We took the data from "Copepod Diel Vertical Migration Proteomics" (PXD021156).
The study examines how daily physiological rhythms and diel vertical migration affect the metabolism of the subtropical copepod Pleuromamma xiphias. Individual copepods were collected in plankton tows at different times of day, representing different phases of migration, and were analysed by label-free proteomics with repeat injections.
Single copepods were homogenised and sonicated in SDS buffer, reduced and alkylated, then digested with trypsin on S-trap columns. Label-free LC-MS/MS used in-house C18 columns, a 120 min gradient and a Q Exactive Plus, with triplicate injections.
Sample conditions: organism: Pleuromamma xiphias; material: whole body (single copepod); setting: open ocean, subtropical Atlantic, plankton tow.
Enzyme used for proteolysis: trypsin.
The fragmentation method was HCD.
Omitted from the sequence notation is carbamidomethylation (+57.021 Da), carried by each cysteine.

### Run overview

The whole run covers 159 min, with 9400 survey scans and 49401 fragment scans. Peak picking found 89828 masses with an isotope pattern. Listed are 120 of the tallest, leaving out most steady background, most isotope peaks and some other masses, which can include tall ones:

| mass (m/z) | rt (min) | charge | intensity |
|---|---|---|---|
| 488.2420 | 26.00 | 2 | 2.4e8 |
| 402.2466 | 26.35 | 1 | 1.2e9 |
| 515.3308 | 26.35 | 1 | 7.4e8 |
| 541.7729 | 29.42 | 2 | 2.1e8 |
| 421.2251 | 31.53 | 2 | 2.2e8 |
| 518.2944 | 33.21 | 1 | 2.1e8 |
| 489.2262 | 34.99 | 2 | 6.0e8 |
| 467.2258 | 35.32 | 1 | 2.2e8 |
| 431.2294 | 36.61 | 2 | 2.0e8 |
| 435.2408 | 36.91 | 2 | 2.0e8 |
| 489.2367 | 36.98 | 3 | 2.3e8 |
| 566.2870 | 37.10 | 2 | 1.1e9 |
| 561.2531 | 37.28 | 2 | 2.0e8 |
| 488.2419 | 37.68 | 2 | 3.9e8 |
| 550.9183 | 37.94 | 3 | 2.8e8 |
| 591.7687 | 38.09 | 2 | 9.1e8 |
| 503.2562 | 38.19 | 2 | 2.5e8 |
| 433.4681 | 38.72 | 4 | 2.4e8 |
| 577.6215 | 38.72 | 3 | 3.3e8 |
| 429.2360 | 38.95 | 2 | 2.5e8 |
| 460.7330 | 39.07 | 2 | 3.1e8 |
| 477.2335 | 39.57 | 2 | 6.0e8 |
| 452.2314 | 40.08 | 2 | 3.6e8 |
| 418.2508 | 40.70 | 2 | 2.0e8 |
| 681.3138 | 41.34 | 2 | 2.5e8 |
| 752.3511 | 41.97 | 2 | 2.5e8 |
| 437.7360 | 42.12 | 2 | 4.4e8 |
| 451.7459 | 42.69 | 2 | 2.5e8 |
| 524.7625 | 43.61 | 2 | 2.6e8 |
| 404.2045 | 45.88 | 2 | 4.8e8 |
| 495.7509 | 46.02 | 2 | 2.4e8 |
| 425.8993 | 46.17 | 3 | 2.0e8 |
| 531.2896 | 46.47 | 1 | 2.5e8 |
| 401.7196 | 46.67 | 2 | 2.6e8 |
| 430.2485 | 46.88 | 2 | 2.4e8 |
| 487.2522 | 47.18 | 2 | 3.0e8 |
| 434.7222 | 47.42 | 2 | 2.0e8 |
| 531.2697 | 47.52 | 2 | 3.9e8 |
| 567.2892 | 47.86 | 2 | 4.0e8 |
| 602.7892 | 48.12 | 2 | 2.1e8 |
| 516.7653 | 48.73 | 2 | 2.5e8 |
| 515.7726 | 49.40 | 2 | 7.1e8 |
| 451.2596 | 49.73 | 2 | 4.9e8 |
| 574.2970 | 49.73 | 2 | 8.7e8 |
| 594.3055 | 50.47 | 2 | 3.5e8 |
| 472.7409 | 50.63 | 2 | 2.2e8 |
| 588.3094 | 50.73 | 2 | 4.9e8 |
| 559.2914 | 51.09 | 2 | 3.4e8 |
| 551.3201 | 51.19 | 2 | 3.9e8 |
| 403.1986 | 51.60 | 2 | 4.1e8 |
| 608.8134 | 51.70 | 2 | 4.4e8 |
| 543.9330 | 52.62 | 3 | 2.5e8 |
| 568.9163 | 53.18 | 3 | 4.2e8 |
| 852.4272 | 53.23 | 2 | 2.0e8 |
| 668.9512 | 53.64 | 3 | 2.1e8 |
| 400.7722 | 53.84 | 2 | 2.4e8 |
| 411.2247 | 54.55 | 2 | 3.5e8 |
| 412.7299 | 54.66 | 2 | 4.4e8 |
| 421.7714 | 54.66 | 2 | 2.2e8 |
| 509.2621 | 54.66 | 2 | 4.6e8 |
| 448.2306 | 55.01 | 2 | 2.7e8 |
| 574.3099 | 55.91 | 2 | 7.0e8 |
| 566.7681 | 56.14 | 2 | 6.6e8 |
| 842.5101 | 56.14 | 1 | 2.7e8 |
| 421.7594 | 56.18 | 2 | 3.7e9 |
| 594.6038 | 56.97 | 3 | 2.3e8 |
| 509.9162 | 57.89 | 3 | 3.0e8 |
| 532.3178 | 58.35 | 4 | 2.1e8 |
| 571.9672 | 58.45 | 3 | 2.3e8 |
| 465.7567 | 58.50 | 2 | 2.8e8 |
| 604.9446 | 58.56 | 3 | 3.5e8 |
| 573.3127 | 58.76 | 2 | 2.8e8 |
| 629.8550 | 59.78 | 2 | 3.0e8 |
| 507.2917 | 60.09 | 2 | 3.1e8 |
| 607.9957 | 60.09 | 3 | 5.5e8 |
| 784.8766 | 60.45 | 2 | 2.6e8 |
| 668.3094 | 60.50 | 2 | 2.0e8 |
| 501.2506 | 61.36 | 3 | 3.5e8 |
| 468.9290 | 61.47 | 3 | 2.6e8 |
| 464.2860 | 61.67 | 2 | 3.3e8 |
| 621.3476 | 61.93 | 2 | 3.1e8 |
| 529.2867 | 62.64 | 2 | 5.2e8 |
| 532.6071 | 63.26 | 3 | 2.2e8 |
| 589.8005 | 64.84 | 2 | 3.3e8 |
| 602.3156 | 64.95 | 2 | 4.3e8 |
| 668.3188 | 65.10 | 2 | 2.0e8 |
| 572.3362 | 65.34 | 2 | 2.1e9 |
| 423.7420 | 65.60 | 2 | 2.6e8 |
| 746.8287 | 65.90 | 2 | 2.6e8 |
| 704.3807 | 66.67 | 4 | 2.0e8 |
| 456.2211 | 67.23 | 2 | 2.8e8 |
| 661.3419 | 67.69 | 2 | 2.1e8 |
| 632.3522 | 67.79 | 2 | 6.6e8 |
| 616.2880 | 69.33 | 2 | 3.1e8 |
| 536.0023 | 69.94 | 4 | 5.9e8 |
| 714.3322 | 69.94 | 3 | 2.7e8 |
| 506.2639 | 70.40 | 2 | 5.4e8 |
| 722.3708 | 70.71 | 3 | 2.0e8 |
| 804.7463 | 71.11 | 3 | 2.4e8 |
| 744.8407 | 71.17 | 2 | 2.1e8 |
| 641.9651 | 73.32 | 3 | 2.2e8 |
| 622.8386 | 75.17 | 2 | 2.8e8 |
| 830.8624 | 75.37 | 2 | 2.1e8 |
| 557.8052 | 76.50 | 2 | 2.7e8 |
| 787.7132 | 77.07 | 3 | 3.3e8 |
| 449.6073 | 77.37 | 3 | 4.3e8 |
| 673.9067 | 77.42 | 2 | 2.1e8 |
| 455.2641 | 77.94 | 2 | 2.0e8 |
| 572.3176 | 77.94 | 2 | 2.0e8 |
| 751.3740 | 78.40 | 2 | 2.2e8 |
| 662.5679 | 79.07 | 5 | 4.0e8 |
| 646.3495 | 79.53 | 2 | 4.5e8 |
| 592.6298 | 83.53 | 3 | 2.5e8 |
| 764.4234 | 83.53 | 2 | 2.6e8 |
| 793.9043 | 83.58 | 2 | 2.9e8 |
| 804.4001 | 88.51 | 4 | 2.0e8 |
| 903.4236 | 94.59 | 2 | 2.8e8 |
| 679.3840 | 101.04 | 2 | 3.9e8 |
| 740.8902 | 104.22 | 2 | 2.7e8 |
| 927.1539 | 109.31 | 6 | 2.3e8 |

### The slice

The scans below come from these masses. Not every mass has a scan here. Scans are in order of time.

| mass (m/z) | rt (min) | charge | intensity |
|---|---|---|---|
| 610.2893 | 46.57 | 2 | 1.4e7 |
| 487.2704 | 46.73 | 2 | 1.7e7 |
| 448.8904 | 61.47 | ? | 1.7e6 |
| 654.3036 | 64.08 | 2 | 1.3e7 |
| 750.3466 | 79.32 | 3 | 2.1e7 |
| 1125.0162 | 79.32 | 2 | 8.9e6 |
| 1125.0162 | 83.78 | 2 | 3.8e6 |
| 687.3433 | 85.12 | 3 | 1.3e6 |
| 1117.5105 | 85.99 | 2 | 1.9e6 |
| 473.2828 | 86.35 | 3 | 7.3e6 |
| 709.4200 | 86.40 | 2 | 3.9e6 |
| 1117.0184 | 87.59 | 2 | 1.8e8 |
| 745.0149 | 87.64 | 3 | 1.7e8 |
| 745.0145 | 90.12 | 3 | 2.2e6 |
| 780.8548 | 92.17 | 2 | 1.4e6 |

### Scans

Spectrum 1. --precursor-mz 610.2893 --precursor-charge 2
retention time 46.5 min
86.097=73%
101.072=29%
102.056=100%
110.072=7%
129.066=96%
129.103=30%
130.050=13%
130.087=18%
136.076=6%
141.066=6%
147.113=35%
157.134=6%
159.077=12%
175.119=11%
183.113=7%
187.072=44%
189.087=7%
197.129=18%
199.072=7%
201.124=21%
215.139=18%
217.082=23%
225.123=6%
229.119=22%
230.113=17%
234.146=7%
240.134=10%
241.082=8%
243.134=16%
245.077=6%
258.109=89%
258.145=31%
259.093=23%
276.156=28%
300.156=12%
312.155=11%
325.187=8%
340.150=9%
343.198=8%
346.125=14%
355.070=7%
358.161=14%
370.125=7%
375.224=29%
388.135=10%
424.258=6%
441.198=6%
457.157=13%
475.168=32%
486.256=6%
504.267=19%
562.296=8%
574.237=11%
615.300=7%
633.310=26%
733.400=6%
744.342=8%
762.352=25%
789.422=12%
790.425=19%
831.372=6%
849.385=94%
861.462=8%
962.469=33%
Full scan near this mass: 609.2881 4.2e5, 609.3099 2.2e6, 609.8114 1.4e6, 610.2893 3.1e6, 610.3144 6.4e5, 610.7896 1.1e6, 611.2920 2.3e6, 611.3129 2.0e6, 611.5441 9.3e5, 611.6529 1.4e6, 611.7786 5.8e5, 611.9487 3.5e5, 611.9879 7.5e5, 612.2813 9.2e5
Peak assignments: none made
Sequences that fit: not identified

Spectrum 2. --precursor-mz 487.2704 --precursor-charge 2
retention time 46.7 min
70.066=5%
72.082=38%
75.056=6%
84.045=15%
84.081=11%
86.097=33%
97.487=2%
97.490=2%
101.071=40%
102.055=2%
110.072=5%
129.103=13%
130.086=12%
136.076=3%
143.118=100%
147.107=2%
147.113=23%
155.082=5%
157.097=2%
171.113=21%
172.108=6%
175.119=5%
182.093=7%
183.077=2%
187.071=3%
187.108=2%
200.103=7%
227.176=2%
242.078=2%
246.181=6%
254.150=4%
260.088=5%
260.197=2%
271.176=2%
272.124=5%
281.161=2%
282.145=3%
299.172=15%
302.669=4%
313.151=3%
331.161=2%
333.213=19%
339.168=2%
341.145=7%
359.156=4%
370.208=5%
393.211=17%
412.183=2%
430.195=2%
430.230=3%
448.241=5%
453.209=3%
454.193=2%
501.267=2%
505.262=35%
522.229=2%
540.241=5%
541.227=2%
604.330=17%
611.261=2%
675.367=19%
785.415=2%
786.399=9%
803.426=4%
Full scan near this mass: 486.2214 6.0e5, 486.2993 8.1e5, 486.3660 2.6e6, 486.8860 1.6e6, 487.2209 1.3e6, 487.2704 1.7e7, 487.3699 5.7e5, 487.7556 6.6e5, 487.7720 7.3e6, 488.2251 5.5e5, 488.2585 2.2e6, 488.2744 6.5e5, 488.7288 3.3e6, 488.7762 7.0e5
Peak assignments: 147.113 [y1], 246.181 [y2], 333.213 [y3], 448.241 [y4], 505.262 [y5], 604.330 [y6], 302.669 [y6++], 675.367 [y7], 803.426 [y8], 171.113 [b2], 299.172 [b3], 370.208 [b4], 129.103 [y1-H2O], 130.086 [y1-NH3], 430.230 [y4-H2O], 785.415 [y8-H2O], 786.399 [y8-NH3], 393.211 [y8-H2O++], 281.161 [b3-H2O], 282.145 [b3-NH3], 143.118 [a2], 271.176 [a3], 157.097 [int VG], 172.108 [int QA-CO], 187.108 [int SV], 200.103 [int QA], 242.078 [int GDS-H2O], 260.088 [int GDS], 272.124 [int VGD], 359.156 [int VGDS], 72.082 [imm. V], 84.045 [imm. Q-NH3], 84.081 [imm. K-NH3], 86.097 [imm. L/I], 101.071 [imm. Q]
Sequences that fit:
#1 GIQAVGDSVK (confident, 99%)

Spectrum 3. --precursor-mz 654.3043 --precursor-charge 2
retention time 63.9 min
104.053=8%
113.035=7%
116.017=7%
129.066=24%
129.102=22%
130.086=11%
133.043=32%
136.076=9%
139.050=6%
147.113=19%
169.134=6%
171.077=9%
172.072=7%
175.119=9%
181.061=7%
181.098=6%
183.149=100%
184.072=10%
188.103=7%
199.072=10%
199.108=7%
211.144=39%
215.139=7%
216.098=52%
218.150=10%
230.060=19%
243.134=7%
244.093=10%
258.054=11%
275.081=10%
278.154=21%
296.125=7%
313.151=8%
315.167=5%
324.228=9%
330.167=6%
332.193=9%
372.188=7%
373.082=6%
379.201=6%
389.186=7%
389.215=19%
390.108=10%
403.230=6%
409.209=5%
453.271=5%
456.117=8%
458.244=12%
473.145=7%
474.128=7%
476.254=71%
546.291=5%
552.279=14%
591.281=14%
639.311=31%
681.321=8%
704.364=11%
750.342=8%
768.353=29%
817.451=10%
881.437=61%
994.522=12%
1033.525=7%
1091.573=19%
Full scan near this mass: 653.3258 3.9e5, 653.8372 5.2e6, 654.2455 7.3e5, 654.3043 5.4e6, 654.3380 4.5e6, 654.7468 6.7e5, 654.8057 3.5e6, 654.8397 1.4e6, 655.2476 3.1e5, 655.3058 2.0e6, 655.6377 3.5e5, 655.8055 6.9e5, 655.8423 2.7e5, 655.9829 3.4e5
Peak assignments: 147.113 [y1], 278.154 [y2], 379.201 [y3], 476.254 [y4], 591.281 [y5], 704.364 [y6], 817.451 [y7], 1033.525 [y9], 275.081 [b2], 390.108 [b3], 129.102 [y1-H2O], 130.086 [y1-NH3], 458.244 [y4-H2O], 258.054 [b2-NH3], 373.082 [b3-NH3], 473.145 [b4-H2O], 474.128 [b4-NH3], 133.043 [a1], 330.167 [int DTL], 104.053 [imm. M]
Sequences that fit:
#1 CNDTLIDPTMK (confident, 99%)

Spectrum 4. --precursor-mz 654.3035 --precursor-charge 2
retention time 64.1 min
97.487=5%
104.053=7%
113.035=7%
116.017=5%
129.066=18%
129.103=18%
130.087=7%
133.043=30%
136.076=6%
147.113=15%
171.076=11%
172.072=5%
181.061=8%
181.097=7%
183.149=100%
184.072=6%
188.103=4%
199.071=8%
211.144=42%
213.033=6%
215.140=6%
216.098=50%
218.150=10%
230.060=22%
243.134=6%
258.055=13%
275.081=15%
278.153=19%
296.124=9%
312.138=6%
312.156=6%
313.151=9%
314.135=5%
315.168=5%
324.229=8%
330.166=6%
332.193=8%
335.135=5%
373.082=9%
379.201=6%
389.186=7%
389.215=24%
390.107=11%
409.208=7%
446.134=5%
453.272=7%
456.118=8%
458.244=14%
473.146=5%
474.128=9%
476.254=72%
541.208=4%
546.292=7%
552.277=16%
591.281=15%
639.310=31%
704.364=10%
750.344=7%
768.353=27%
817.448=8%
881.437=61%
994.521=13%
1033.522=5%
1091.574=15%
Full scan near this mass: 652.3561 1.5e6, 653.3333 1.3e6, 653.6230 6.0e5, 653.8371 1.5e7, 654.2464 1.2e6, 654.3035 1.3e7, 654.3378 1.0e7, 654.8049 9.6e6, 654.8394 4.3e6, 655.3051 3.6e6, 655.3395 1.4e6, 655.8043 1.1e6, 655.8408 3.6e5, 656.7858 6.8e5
The same precursor as scan 3 and at about the same time. The peaks in common include scan 3's y1, y2, y3, y4, y5, y6, y7 and y9.
Peak assignments: 147.113 [y1], 278.153 [y2], 379.201 [y3], 476.254 [y4], 591.281 [y5], 704.364 [y6], 817.448 [y7], 1033.522 [y9], 275.081 [b2], 390.107 [b3], 129.103 [y1-H2O], 130.087 [y1-NH3], 458.244 [y4-H2O], 258.055 [b2-NH3], 373.082 [b3-NH3], 473.146 [b4-H2O], 474.128 [b4-NH3], 133.043 [a1], 296.124 [int DPT-H2O], 312.156 [int DTL-H2O], 314.135 [int DPT], 330.166 [int DTL], 104.053 [imm. M]
Sequences that fit:
#1 CNDTLIDPTMK (confident, 99%)

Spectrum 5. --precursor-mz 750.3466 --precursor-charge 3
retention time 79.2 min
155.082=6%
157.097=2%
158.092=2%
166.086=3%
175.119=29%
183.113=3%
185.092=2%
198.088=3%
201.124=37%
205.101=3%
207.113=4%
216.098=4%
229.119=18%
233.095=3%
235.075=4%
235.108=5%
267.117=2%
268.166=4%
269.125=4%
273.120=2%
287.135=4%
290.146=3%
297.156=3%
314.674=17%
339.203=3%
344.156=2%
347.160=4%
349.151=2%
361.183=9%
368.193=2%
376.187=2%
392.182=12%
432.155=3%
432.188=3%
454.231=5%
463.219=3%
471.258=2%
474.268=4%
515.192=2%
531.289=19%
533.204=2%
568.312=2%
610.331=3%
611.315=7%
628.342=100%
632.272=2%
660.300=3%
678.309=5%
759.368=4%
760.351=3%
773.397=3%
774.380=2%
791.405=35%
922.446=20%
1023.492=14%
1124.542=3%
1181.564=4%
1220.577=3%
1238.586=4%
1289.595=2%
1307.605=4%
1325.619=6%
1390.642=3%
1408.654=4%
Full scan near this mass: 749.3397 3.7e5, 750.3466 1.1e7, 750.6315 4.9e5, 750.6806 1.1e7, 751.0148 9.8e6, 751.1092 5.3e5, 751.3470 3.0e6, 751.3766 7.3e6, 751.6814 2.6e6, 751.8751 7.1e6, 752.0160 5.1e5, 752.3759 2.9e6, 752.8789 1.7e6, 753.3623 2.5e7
Peak assignments: 175.119 [y1], 290.146 [y2], 361.183 [y3], 474.268 [y4], 531.289 [y5], 628.342 [y6], 314.674 [y6++], 791.405 [y7], 922.446 [y8], 1023.492 [y9], 1124.542 [y10], 1181.564 [y11], 1238.586 [y12], 1325.619 [y13], 229.119 [b2], 392.182 [b3], 463.219 [b4], 678.309 [b6], 158.092 [y1-NH3], 273.120 [y2-NH3], 344.156 [y3-NH3], 610.331 [y6-H2O], 611.315 [y6-NH3], 773.397 [y7-H2O], 774.380 [y7-NH3], 1220.577 [y12-H2O], 1307.605 [y13-H2O], 1408.654 [y14-CH4SO], 660.300 [b6-H2O], 759.368 [b7-H2O], 760.351 [b7-NH3], 201.124 [a2], 155.082 [int PG], 198.088 [int NT-H2O], 205.101 [int TM-CO], 207.113 [int YA-CO], 216.098 [int NT], 233.095 [int TM], 235.075 [int M[Oxidation]S], 235.108 [int YA], 268.166 [int PGI], 269.125 [int ANT-H2O], 287.135 [int ANT], 339.203 [int PGIA], 349.151 [int YAN], 454.231 [int PGIAD]
Sequences that fit:
#1 DLYANTVM[Oxidation]SGGTTMYPGIADR (confident, 99%)

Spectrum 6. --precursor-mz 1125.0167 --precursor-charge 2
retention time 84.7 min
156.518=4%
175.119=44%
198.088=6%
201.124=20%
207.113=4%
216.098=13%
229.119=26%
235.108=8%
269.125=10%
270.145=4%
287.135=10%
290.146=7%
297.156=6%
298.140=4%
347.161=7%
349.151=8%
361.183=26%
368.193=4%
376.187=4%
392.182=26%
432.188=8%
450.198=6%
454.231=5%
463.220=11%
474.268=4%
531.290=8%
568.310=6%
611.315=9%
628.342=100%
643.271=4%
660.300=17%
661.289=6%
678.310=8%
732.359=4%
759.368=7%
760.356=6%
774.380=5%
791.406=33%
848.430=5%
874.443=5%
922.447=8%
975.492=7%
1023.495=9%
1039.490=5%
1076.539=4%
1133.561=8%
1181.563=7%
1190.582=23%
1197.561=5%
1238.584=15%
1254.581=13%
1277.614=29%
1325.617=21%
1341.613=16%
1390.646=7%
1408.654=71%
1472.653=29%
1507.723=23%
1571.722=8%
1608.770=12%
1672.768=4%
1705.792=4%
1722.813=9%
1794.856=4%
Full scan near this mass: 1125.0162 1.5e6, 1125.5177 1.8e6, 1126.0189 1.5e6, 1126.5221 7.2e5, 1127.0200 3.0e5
The same neutral mass as scan 5, at another charge, but 5 min later. Recurring here: scan 5's y5, y6, y7, y8, y9, y11, y12 and y13.
Peak assignments: 175.119 [y1], 290.146 [y2], 361.183 [y3], 474.268 [y4], 531.290 [y5], 628.342 [y6], 791.406 [y7], 922.447 [y8], 1023.495 [y9], 1181.563 [y11], 1238.584 [y12], 1325.617 [y13], 1472.653 [y14], 1571.722 [y15], 1672.768 [y16], 229.119 [b2], 392.182 [b3], 463.220 [b4], 678.310 [b6], 611.315 [y6-NH3], 774.380 [y7-NH3], 1408.654 [y14-CH4SO], 1507.723 [y15-CH4SO], 1608.770 [y16-CH4SO], 1722.813 [y17-CH4SO], 660.300 [b6-H2O], 661.289 [b6-NH3], 759.368 [b7-H2O], 760.356 [b7-NH3], 201.124 [a2], 198.088 [int NT-H2O], 207.113 [int YA-CO], 216.098 [int NT], 235.108 [int YA], 269.125 [int ANT-H2O], 287.135 [int ANT], 349.151 [int YAN], 450.198 [int YANT], 454.231 [int PGIAD]
Sequences that fit:
#1 DLYANTVM[Oxidation]SGGTTMYPGIADR (probable, 95%)

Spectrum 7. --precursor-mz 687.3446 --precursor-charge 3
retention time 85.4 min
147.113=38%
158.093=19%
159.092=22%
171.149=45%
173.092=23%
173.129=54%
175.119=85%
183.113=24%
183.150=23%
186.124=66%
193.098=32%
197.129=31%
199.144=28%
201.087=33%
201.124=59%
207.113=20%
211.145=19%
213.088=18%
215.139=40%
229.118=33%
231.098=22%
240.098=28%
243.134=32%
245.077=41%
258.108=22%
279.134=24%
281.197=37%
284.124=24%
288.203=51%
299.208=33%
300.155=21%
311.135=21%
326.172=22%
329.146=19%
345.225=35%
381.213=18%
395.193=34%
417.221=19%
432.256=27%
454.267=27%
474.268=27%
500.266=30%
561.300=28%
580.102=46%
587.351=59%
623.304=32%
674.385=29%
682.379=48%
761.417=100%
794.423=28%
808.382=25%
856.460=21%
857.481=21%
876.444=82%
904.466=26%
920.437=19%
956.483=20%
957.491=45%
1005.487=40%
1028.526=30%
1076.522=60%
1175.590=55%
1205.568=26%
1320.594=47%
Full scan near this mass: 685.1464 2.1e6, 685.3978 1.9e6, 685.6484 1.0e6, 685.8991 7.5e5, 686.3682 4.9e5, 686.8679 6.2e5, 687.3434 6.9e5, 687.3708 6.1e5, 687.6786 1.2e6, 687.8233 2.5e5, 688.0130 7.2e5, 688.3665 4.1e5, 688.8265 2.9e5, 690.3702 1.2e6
Peak assignments: 147.113 [y1], 432.256 [y3], 561.300 [y4], 674.385 [y5], 761.417 [y6], 381.213 [y6++], 876.444 [y7], 1005.487 [y8], 1076.522 [y9], 1205.568 [y10], 1320.594 [y11], 186.124 [b2], 299.208 [b3], 808.382 [y14-NH3++], 281.197 [b3-H2O], 300.155 [int ALD], 311.135 [int EQA-H2O], 329.146 [int EQA]
Sequences that fit:
#1 GKLEQALDEAEDSLEREK (confident, 99%)

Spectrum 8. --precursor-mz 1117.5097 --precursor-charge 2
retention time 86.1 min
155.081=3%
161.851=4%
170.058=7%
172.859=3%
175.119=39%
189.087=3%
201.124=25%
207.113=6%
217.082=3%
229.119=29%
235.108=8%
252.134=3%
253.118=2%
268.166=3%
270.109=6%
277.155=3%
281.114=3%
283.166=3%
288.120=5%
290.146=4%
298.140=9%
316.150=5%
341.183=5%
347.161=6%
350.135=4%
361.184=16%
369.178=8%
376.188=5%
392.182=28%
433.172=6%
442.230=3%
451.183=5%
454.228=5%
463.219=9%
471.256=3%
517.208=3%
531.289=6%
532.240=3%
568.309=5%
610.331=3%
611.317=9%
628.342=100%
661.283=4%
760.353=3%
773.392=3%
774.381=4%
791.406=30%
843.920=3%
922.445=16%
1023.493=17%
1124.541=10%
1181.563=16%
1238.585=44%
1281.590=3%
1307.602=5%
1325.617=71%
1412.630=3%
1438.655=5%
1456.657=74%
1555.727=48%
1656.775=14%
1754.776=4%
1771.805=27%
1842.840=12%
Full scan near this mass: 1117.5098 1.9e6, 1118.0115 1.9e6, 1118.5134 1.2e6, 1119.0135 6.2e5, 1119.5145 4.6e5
Relative to scan 5, the neutral mass is about 15.01 Da lighter. The peaks in common include that scan's y6, y7, y8, y9, y10, y11, y12 and y13.
Peak assignments: 175.119 [y1], 290.146 [y2], 361.184 [y3], 531.289 [y5], 628.342 [y6], 791.406 [y7], 922.445 [y8], 1023.493 [y9], 1124.541 [y10], 1181.563 [y11], 1238.585 [y12], 1325.617 [y13], 1456.657 [y14], 1555.727 [y15], 1656.775 [y16], 1771.805 [y17], 1842.840 [y18], 229.119 [b2], 392.182 [b3], 463.219 [b4], 610.331 [y6-H2O], 611.317 [y6-NH3], 773.392 [y7-H2O], 774.381 [y7-NH3], 1307.602 [y13-H2O], 1438.655 [y14-H2O], 1754.776 [y17-NH3], 661.283 [b6-H2O], 760.353 [b7-H2O], 201.124 [a2], 155.081 [int PG], 189.087 [int N[Deamidated]T-CO], 207.113 [int YA-CO], 217.082 [int N[Deamidated]T], 235.108 [int YA], 268.166 [int PGI], 270.109 [int AN[Deamidated]T-H2O], 277.155 [int LY], 288.120 [int AN[Deamidated]T], 298.140 [int N[Deamidated]TV-H2O], 316.150 [int N[Deamidated]TV], 350.135 [int YAN[Deamidated]], 451.183 [int YAN[Deamidated]T], 454.228 [int PGIAD]
Sequences that fit:
#1 DLYAN[Deamidated]TVMSGGTTMYPGIADR (confident, 99%)

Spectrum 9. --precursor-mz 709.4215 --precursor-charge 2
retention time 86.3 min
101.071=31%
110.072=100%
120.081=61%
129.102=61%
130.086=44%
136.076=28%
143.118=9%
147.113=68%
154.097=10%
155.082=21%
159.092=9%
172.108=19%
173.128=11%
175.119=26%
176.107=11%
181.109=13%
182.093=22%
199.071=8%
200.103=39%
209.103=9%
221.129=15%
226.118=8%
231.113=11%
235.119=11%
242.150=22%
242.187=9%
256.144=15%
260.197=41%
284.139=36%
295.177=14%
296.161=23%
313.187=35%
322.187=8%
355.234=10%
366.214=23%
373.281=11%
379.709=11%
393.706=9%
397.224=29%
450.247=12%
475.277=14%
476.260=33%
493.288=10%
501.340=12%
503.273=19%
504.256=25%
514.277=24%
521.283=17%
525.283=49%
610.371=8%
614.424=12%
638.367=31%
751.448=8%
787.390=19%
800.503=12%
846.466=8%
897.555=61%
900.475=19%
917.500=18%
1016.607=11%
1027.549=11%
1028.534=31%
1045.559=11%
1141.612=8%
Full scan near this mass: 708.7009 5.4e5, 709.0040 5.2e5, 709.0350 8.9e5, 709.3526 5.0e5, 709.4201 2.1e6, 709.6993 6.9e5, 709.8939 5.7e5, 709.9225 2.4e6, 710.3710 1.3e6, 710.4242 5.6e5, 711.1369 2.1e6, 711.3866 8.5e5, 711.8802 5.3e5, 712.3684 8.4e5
Peak assignments: 147.113 [y1], 260.197 [y2], 373.281 [y3], 501.340 [y4], 614.424 [y5], 800.503 [y6], 897.555 [y7], 200.103 [b2], 313.187 [b3], 521.283 [b5], 917.500 [b8], 1045.559 [b9], 129.102 [y1-H2O], 130.086 [y1-NH3], 242.187 [y2-H2O], 182.093 [b2-H2O], 295.177 [b3-H2O], 296.161 [b3-NH3], 366.214 [b4-H2O], 503.273 [b5-H2O], 504.256 [b5-NH3], 787.390 [b7-NH3], 393.706 [b7-H2O++], 900.475 [b8-NH3], 450.247 [b8-H2O++], 1027.549 [b9-H2O], 1028.534 [b9-NH3], 514.277 [b9-H2O++], 1141.612 [b10-NH3], 101.071 [a1], 172.108 [a2], 493.288 [a5], 181.109 [int AH-CO], 209.103 [int AH], 235.119 [int HP], 242.150 [int LQ], 256.144 [int PW-CO], 284.139 [int PW], 322.187 [int LAH], 355.234 [int LQI], 397.224 [int PWL], 525.283 [int PWLQ], 638.367 [int PWLQI], 751.448 [int PWLQIL], 110.072 [imm. H], 159.092 [imm. W]
Sequences that fit:
#1 QALAHPWLQILK (confident, 99%)

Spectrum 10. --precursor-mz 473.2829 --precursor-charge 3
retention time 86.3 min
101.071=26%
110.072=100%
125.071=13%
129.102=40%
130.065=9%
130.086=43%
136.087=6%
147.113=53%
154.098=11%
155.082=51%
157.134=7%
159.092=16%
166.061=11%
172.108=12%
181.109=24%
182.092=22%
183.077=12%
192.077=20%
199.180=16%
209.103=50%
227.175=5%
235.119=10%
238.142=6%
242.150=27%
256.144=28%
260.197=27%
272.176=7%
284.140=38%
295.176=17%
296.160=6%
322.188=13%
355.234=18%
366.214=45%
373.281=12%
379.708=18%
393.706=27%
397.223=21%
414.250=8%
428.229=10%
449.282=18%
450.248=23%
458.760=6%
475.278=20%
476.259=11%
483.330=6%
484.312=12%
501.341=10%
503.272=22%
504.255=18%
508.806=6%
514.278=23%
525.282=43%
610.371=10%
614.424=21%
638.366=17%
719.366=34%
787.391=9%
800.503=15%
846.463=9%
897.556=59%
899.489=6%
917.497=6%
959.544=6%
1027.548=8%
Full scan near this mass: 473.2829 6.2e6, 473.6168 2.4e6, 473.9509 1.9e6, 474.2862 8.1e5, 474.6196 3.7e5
The same neutral mass as scan 9, in a different charge state and at about the same time. Shared peaks include scan 9's b8, y1, y2, y3, y4, y5, y6 and y7.
Peak assignments: 147.113 [y1], 260.197 [y2], 373.281 [y3], 501.341 [y4], 614.424 [y5], 800.503 [y6], 897.556 [y7], 449.282 [y7++], 917.497 [b8], 129.102 [y1-H2O], 130.086 [y1-NH3], 483.330 [y4-H2O], 484.312 [y4-NH3], 182.092 [b2-H2O], 183.077 [b2-NH3], 295.176 [b3-H2O], 296.160 [b3-NH3], 366.214 [b4-H2O], 503.272 [b5-H2O], 504.255 [b5-NH3], 787.391 [b7-NH3], 393.706 [b7-H2O++], 899.489 [b8-H2O], 450.248 [b8-H2O++], 1027.548 [b9-H2O], 514.278 [b9-H2O++], 101.071 [a1], 172.108 [a2], 181.109 [int AH-CO], 199.180 [int IL-CO], 209.103 [int AH], 227.175 [int IL], 235.119 [int HP], 242.150 [int LQ], 256.144 [int PW-CO], 284.140 [int PW], 322.188 [int LAH], 355.234 [int LQI], 397.223 [int PWL], 428.229 [int WLQ], 525.282 [int PWLQ], 638.366 [int PWLQI], 110.072 [imm. H], 159.092 [imm. W]
Sequences that fit:
#1 QALAHPWLQILK (confident, 99%)

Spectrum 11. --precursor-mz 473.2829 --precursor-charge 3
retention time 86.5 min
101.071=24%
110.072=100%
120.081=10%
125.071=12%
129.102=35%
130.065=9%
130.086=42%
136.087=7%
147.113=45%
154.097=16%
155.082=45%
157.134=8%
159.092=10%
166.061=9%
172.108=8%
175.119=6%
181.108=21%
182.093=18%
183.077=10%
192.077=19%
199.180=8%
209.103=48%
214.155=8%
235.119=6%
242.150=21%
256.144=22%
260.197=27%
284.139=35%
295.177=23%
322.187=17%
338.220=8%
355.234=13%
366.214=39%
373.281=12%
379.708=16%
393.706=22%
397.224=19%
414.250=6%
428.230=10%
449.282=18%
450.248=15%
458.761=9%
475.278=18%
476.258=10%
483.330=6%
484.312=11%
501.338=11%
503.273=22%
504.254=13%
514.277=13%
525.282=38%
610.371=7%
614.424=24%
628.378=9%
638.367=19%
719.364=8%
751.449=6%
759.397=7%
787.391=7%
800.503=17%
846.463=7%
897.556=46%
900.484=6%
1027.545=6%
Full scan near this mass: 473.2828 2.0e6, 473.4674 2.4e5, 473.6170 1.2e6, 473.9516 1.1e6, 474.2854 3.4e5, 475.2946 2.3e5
Same precursor as scan 10 and at about the same time. Shared peaks include scan 10's y1, y2, y3, y4, y5, y6, y7 and y7++.
Peak assignments: 147.113 [y1], 260.197 [y2], 373.281 [y3], 501.338 [y4], 614.424 [y5], 800.503 [y6], 897.556 [y7], 449.282 [y7++], 129.102 [y1-H2O], 130.086 [y1-NH3], 483.330 [y4-H2O], 484.312 [y4-NH3], 182.093 [b2-H2O], 183.077 [b2-NH3], 295.177 [b3-H2O], 366.214 [b4-H2O], 503.273 [b5-H2O], 504.254 [b5-NH3], 787.391 [b7-NH3], 393.706 [b7-H2O++], 450.248 [b8-H2O++], 1027.545 [b9-H2O], 514.277 [b9-H2O++], 101.071 [a1], 172.108 [a2], 181.108 [int AH-CO], 209.103 [int AH], 214.155 [int LQ-CO], 235.119 [int HP], 242.150 [int LQ], 256.144 [int PW-CO], 284.139 [int PW], 322.187 [int LAH], 355.234 [int LQI], 397.224 [int PWL], 428.230 [int WLQ], 525.282 [int PWLQ], 638.367 [int PWLQI], 751.449 [int PWLQIL], 110.072 [imm. H], 159.092 [imm. W]
Sequences that fit:
#1 QALAHPWLQILK (confident, 99%)

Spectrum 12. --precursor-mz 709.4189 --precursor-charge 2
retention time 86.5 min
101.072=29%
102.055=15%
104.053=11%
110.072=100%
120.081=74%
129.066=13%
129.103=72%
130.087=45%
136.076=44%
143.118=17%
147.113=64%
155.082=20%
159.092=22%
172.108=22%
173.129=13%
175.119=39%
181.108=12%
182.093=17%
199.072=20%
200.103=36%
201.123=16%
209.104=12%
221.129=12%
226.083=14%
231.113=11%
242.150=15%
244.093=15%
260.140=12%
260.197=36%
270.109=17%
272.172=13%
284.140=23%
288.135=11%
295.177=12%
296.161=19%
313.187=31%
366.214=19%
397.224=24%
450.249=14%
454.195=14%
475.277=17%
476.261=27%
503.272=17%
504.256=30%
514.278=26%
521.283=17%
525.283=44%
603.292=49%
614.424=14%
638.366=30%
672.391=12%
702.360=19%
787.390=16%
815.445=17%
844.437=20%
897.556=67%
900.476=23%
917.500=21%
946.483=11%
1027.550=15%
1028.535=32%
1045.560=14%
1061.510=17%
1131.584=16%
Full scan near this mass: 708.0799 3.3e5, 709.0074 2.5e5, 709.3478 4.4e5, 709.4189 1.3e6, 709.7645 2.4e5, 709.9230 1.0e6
The same neutral mass as scan 10, at another charge and at about the same time. Recurring here: that scan's b8, y1, y2, y5 and y7.
Peak assignments: 147.113 [y1], 260.197 [y2], 614.424 [y5], 897.556 [y7], 200.103 [b2], 313.187 [b3], 521.283 [b5], 917.500 [b8], 1045.560 [b9], 129.103 [y1-H2O], 130.087 [y1-NH3], 182.093 [b2-H2O], 295.177 [b3-H2O], 296.161 [b3-NH3], 366.214 [b4-H2O], 503.272 [b5-H2O], 504.256 [b5-NH3], 787.390 [b7-NH3], 900.476 [b8-NH3], 450.249 [b8-H2O++], 1027.550 [b9-H2O], 1028.535 [b9-NH3], 514.278 [b9-H2O++], 101.072 [a1], 172.108 [a2], 181.108 [int AH-CO], 209.104 [int AH], 242.150 [int LQ], 284.140 [int PW], 397.224 [int PWL], 525.283 [int PWLQ], 638.366 [int PWLQI], 110.072 [imm. H], 159.092 [imm. W]
Sequences that fit:
#1 QALAHPWLQILK (confident, 99%)

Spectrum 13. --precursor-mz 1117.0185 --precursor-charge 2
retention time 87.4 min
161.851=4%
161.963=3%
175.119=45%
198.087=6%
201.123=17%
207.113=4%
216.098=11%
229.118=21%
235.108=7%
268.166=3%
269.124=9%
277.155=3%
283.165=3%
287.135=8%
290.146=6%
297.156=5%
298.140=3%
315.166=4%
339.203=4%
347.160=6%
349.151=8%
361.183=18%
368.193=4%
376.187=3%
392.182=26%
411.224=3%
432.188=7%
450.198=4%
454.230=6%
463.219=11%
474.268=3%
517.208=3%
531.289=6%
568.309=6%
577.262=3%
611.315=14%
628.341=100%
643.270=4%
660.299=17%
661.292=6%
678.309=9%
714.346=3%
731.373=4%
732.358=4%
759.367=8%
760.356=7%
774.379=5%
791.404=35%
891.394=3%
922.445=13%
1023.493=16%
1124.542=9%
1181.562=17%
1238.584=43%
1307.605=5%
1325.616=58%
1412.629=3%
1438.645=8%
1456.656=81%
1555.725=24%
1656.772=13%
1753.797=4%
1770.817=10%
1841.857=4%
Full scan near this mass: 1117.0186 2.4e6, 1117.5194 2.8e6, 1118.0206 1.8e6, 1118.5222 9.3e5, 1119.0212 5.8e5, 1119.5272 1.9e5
Relative to scan 8, this peptide measures about 0.98 Da lighter. The peaks in common include scan 8's y9, y10, y11, y12, y13, y14, y15 and y16. Moved by the same mass: scan 8's y17 to 1770.817, y18 to 1841.857.
Peak assignments: 175.119 [y1], 290.146 [y2], 361.183 [y3], 474.268 [y4], 531.289 [y5], 628.341 [y6], 791.404 [y7], 922.445 [y8], 1023.493 [y9], 1124.542 [y10], 1181.562 [y11], 1238.584 [y12], 1325.616 [y13], 1456.656 [y14], 1555.725 [y15], 1656.772 [y16], 1770.817 [y17], 1841.857 [y18], 229.118 [b2], 392.182 [b3], 463.219 [b4], 577.262 [b5], 678.309 [b6], 611.315 [y6-NH3], 774.379 [y7-NH3], 1307.605 [y13-H2O], 1438.645 [y14-H2O], 1753.797 [y17-NH3], 660.299 [b6-H2O], 759.367 [b7-H2O], 760.356 [b7-NH3], 891.394 [b8-NH3], 201.123 [a2], 198.087 [int NT-H2O], 207.113 [int YA-CO], 216.098 [int NT], 235.108 [int YA], 268.166 [int PGI], 269.124 [int ANT-H2O], 277.155 [int LY], 287.135 [int ANT], 297.156 [int NTV-H2O], 315.166 [int NTV], 339.203 [int PGIA], 349.151 [int YAN], 450.198 [int YANT], 454.230 [int PGIAD]
Sequences that fit:
#1 DLYANTVMSGGTTMYPGIADR (confident, 99%)

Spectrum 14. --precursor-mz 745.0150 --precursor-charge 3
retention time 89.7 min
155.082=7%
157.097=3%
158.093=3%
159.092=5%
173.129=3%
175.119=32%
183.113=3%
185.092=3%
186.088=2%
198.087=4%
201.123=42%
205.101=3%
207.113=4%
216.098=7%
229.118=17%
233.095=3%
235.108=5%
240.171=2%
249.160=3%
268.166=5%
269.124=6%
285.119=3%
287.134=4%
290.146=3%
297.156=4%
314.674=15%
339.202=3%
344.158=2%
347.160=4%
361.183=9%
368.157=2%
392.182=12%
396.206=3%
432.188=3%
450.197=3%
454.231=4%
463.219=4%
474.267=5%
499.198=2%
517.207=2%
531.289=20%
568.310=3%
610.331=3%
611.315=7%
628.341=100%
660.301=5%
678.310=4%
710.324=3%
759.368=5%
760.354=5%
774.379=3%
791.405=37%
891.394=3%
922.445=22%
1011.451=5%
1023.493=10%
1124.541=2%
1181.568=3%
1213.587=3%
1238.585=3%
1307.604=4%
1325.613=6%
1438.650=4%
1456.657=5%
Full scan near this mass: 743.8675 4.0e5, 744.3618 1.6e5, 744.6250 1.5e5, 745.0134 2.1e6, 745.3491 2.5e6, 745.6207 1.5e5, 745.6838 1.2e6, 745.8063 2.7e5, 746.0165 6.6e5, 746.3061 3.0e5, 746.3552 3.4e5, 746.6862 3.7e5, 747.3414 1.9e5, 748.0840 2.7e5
Same neutral mass as scan 13, in a different charge state, but 2 min later. Shared peaks include that scan's y7, y8, y9, y10, y11, y12, y13 and y14.
Peak assignments: 175.119 [y1], 290.146 [y2], 361.183 [y3], 474.267 [y4], 531.289 [y5], 628.341 [y6], 314.674 [y6++], 791.405 [y7], 396.206 [y7++], 922.445 [y8], 1023.493 [y9], 1124.541 [y10], 1181.568 [y11], 1238.585 [y12], 1325.613 [y13], 1456.657 [y14], 229.118 [b2], 392.182 [b3], 463.219 [b4], 678.310 [b6], 158.093 [y1-NH3], 344.158 [y3-NH3], 610.331 [y6-H2O], 611.315 [y6-NH3], 774.379 [y7-NH3], 1307.604 [y13-H2O], 1438.650 [y14-H2O], 660.301 [b6-H2O], 759.368 [b7-H2O], 760.354 [b7-NH3], 891.394 [b8-NH3], 201.123 [a2], 155.082 [int PG], 186.088 [int AN], 198.087 [int NT-H2O], 205.101 [int TM-CO], 207.113 [int YA-CO], 216.098 [int NT], 233.095 [int TM], 235.108 [int YA], 268.166 [int PGI], 269.124 [int ANT-H2O], 287.134 [int ANT], 339.202 [int PGIA], 450.197 [int YANT], 454.231 [int PGIAD]
Sequences that fit:
#1 DLYANTVMSGGTTMYPGIADR (confident, 99%)

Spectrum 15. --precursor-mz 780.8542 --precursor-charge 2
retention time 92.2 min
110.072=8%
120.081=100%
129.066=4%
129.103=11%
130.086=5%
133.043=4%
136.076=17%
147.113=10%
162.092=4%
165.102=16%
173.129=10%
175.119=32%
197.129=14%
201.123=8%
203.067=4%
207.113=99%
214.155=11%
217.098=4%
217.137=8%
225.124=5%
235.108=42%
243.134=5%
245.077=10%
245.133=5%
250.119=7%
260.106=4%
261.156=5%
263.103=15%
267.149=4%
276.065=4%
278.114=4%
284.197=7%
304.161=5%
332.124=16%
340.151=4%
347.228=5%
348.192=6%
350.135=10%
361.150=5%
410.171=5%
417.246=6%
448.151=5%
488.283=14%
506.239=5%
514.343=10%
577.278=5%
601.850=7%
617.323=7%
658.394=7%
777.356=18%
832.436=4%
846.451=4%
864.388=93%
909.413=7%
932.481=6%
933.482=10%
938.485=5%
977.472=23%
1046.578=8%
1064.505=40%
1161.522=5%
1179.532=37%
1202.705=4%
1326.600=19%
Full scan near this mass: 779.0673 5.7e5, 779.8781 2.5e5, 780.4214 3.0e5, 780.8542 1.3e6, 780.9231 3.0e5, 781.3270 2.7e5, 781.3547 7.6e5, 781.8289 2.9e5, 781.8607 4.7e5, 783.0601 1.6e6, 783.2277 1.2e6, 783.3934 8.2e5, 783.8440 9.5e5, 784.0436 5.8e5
Peak assignments: 175.119 [y1], 304.161 [y2], 417.246 [y3], 488.283 [y4], 617.323 [y5], 777.356 [y6], 864.388 [y7], 977.472 [y8], 1064.505 [y9], 1179.532 [y10], 1326.600 [y11], 235.108 [b2], 1161.522 [y10-H2O], 217.098 [b2-H2O], 207.113 [a2], 173.129 [int SI-CO], 201.123 [int SI], 203.067 [int DS], 225.124 [int IE-H2O], 243.134 [int IE], 263.103 [int FD], 332.124 [int FDS-H2O], 350.135 [int FDS], 410.171 [int FFD], 448.151 [int SCEA], 120.081 [imm. F], 133.043 [imm. C(cam)]
Sequences that fit:
#1 SFFDSISCEAIER (confident, 99%)

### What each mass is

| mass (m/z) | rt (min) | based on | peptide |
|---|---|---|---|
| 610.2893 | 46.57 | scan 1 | no label |
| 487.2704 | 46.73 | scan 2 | GIQAVGDSVK |
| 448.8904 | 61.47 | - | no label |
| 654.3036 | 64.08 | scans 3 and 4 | CNDTLIDPTMK |
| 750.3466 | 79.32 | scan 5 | DLYANTVM[Oxidation]SGGTTMYPGIADR |
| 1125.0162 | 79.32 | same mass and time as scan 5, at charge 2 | DLYANTVM[Oxidation]SGGTTMYPGIADR |
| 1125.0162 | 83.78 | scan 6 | DLYANTVM[Oxidation]SGGTTMYPGIADR |
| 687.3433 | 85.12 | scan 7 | GKLEQALDEAEDSLEREK |
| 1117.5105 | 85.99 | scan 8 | DLYAN[Deamidated]TVMSGGTTMYPGIADR |
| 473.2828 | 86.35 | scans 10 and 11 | QALAHPWLQILK |
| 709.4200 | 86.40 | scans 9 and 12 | QALAHPWLQILK |
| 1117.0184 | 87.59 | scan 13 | DLYANTVMSGGTTMYPGIADR |
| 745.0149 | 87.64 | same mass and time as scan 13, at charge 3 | DLYANTVMSGGTTMYPGIADR |
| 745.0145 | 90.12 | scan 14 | DLYANTVMSGGTTMYPGIADR |
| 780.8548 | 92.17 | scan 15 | SFFDSISCEAIER |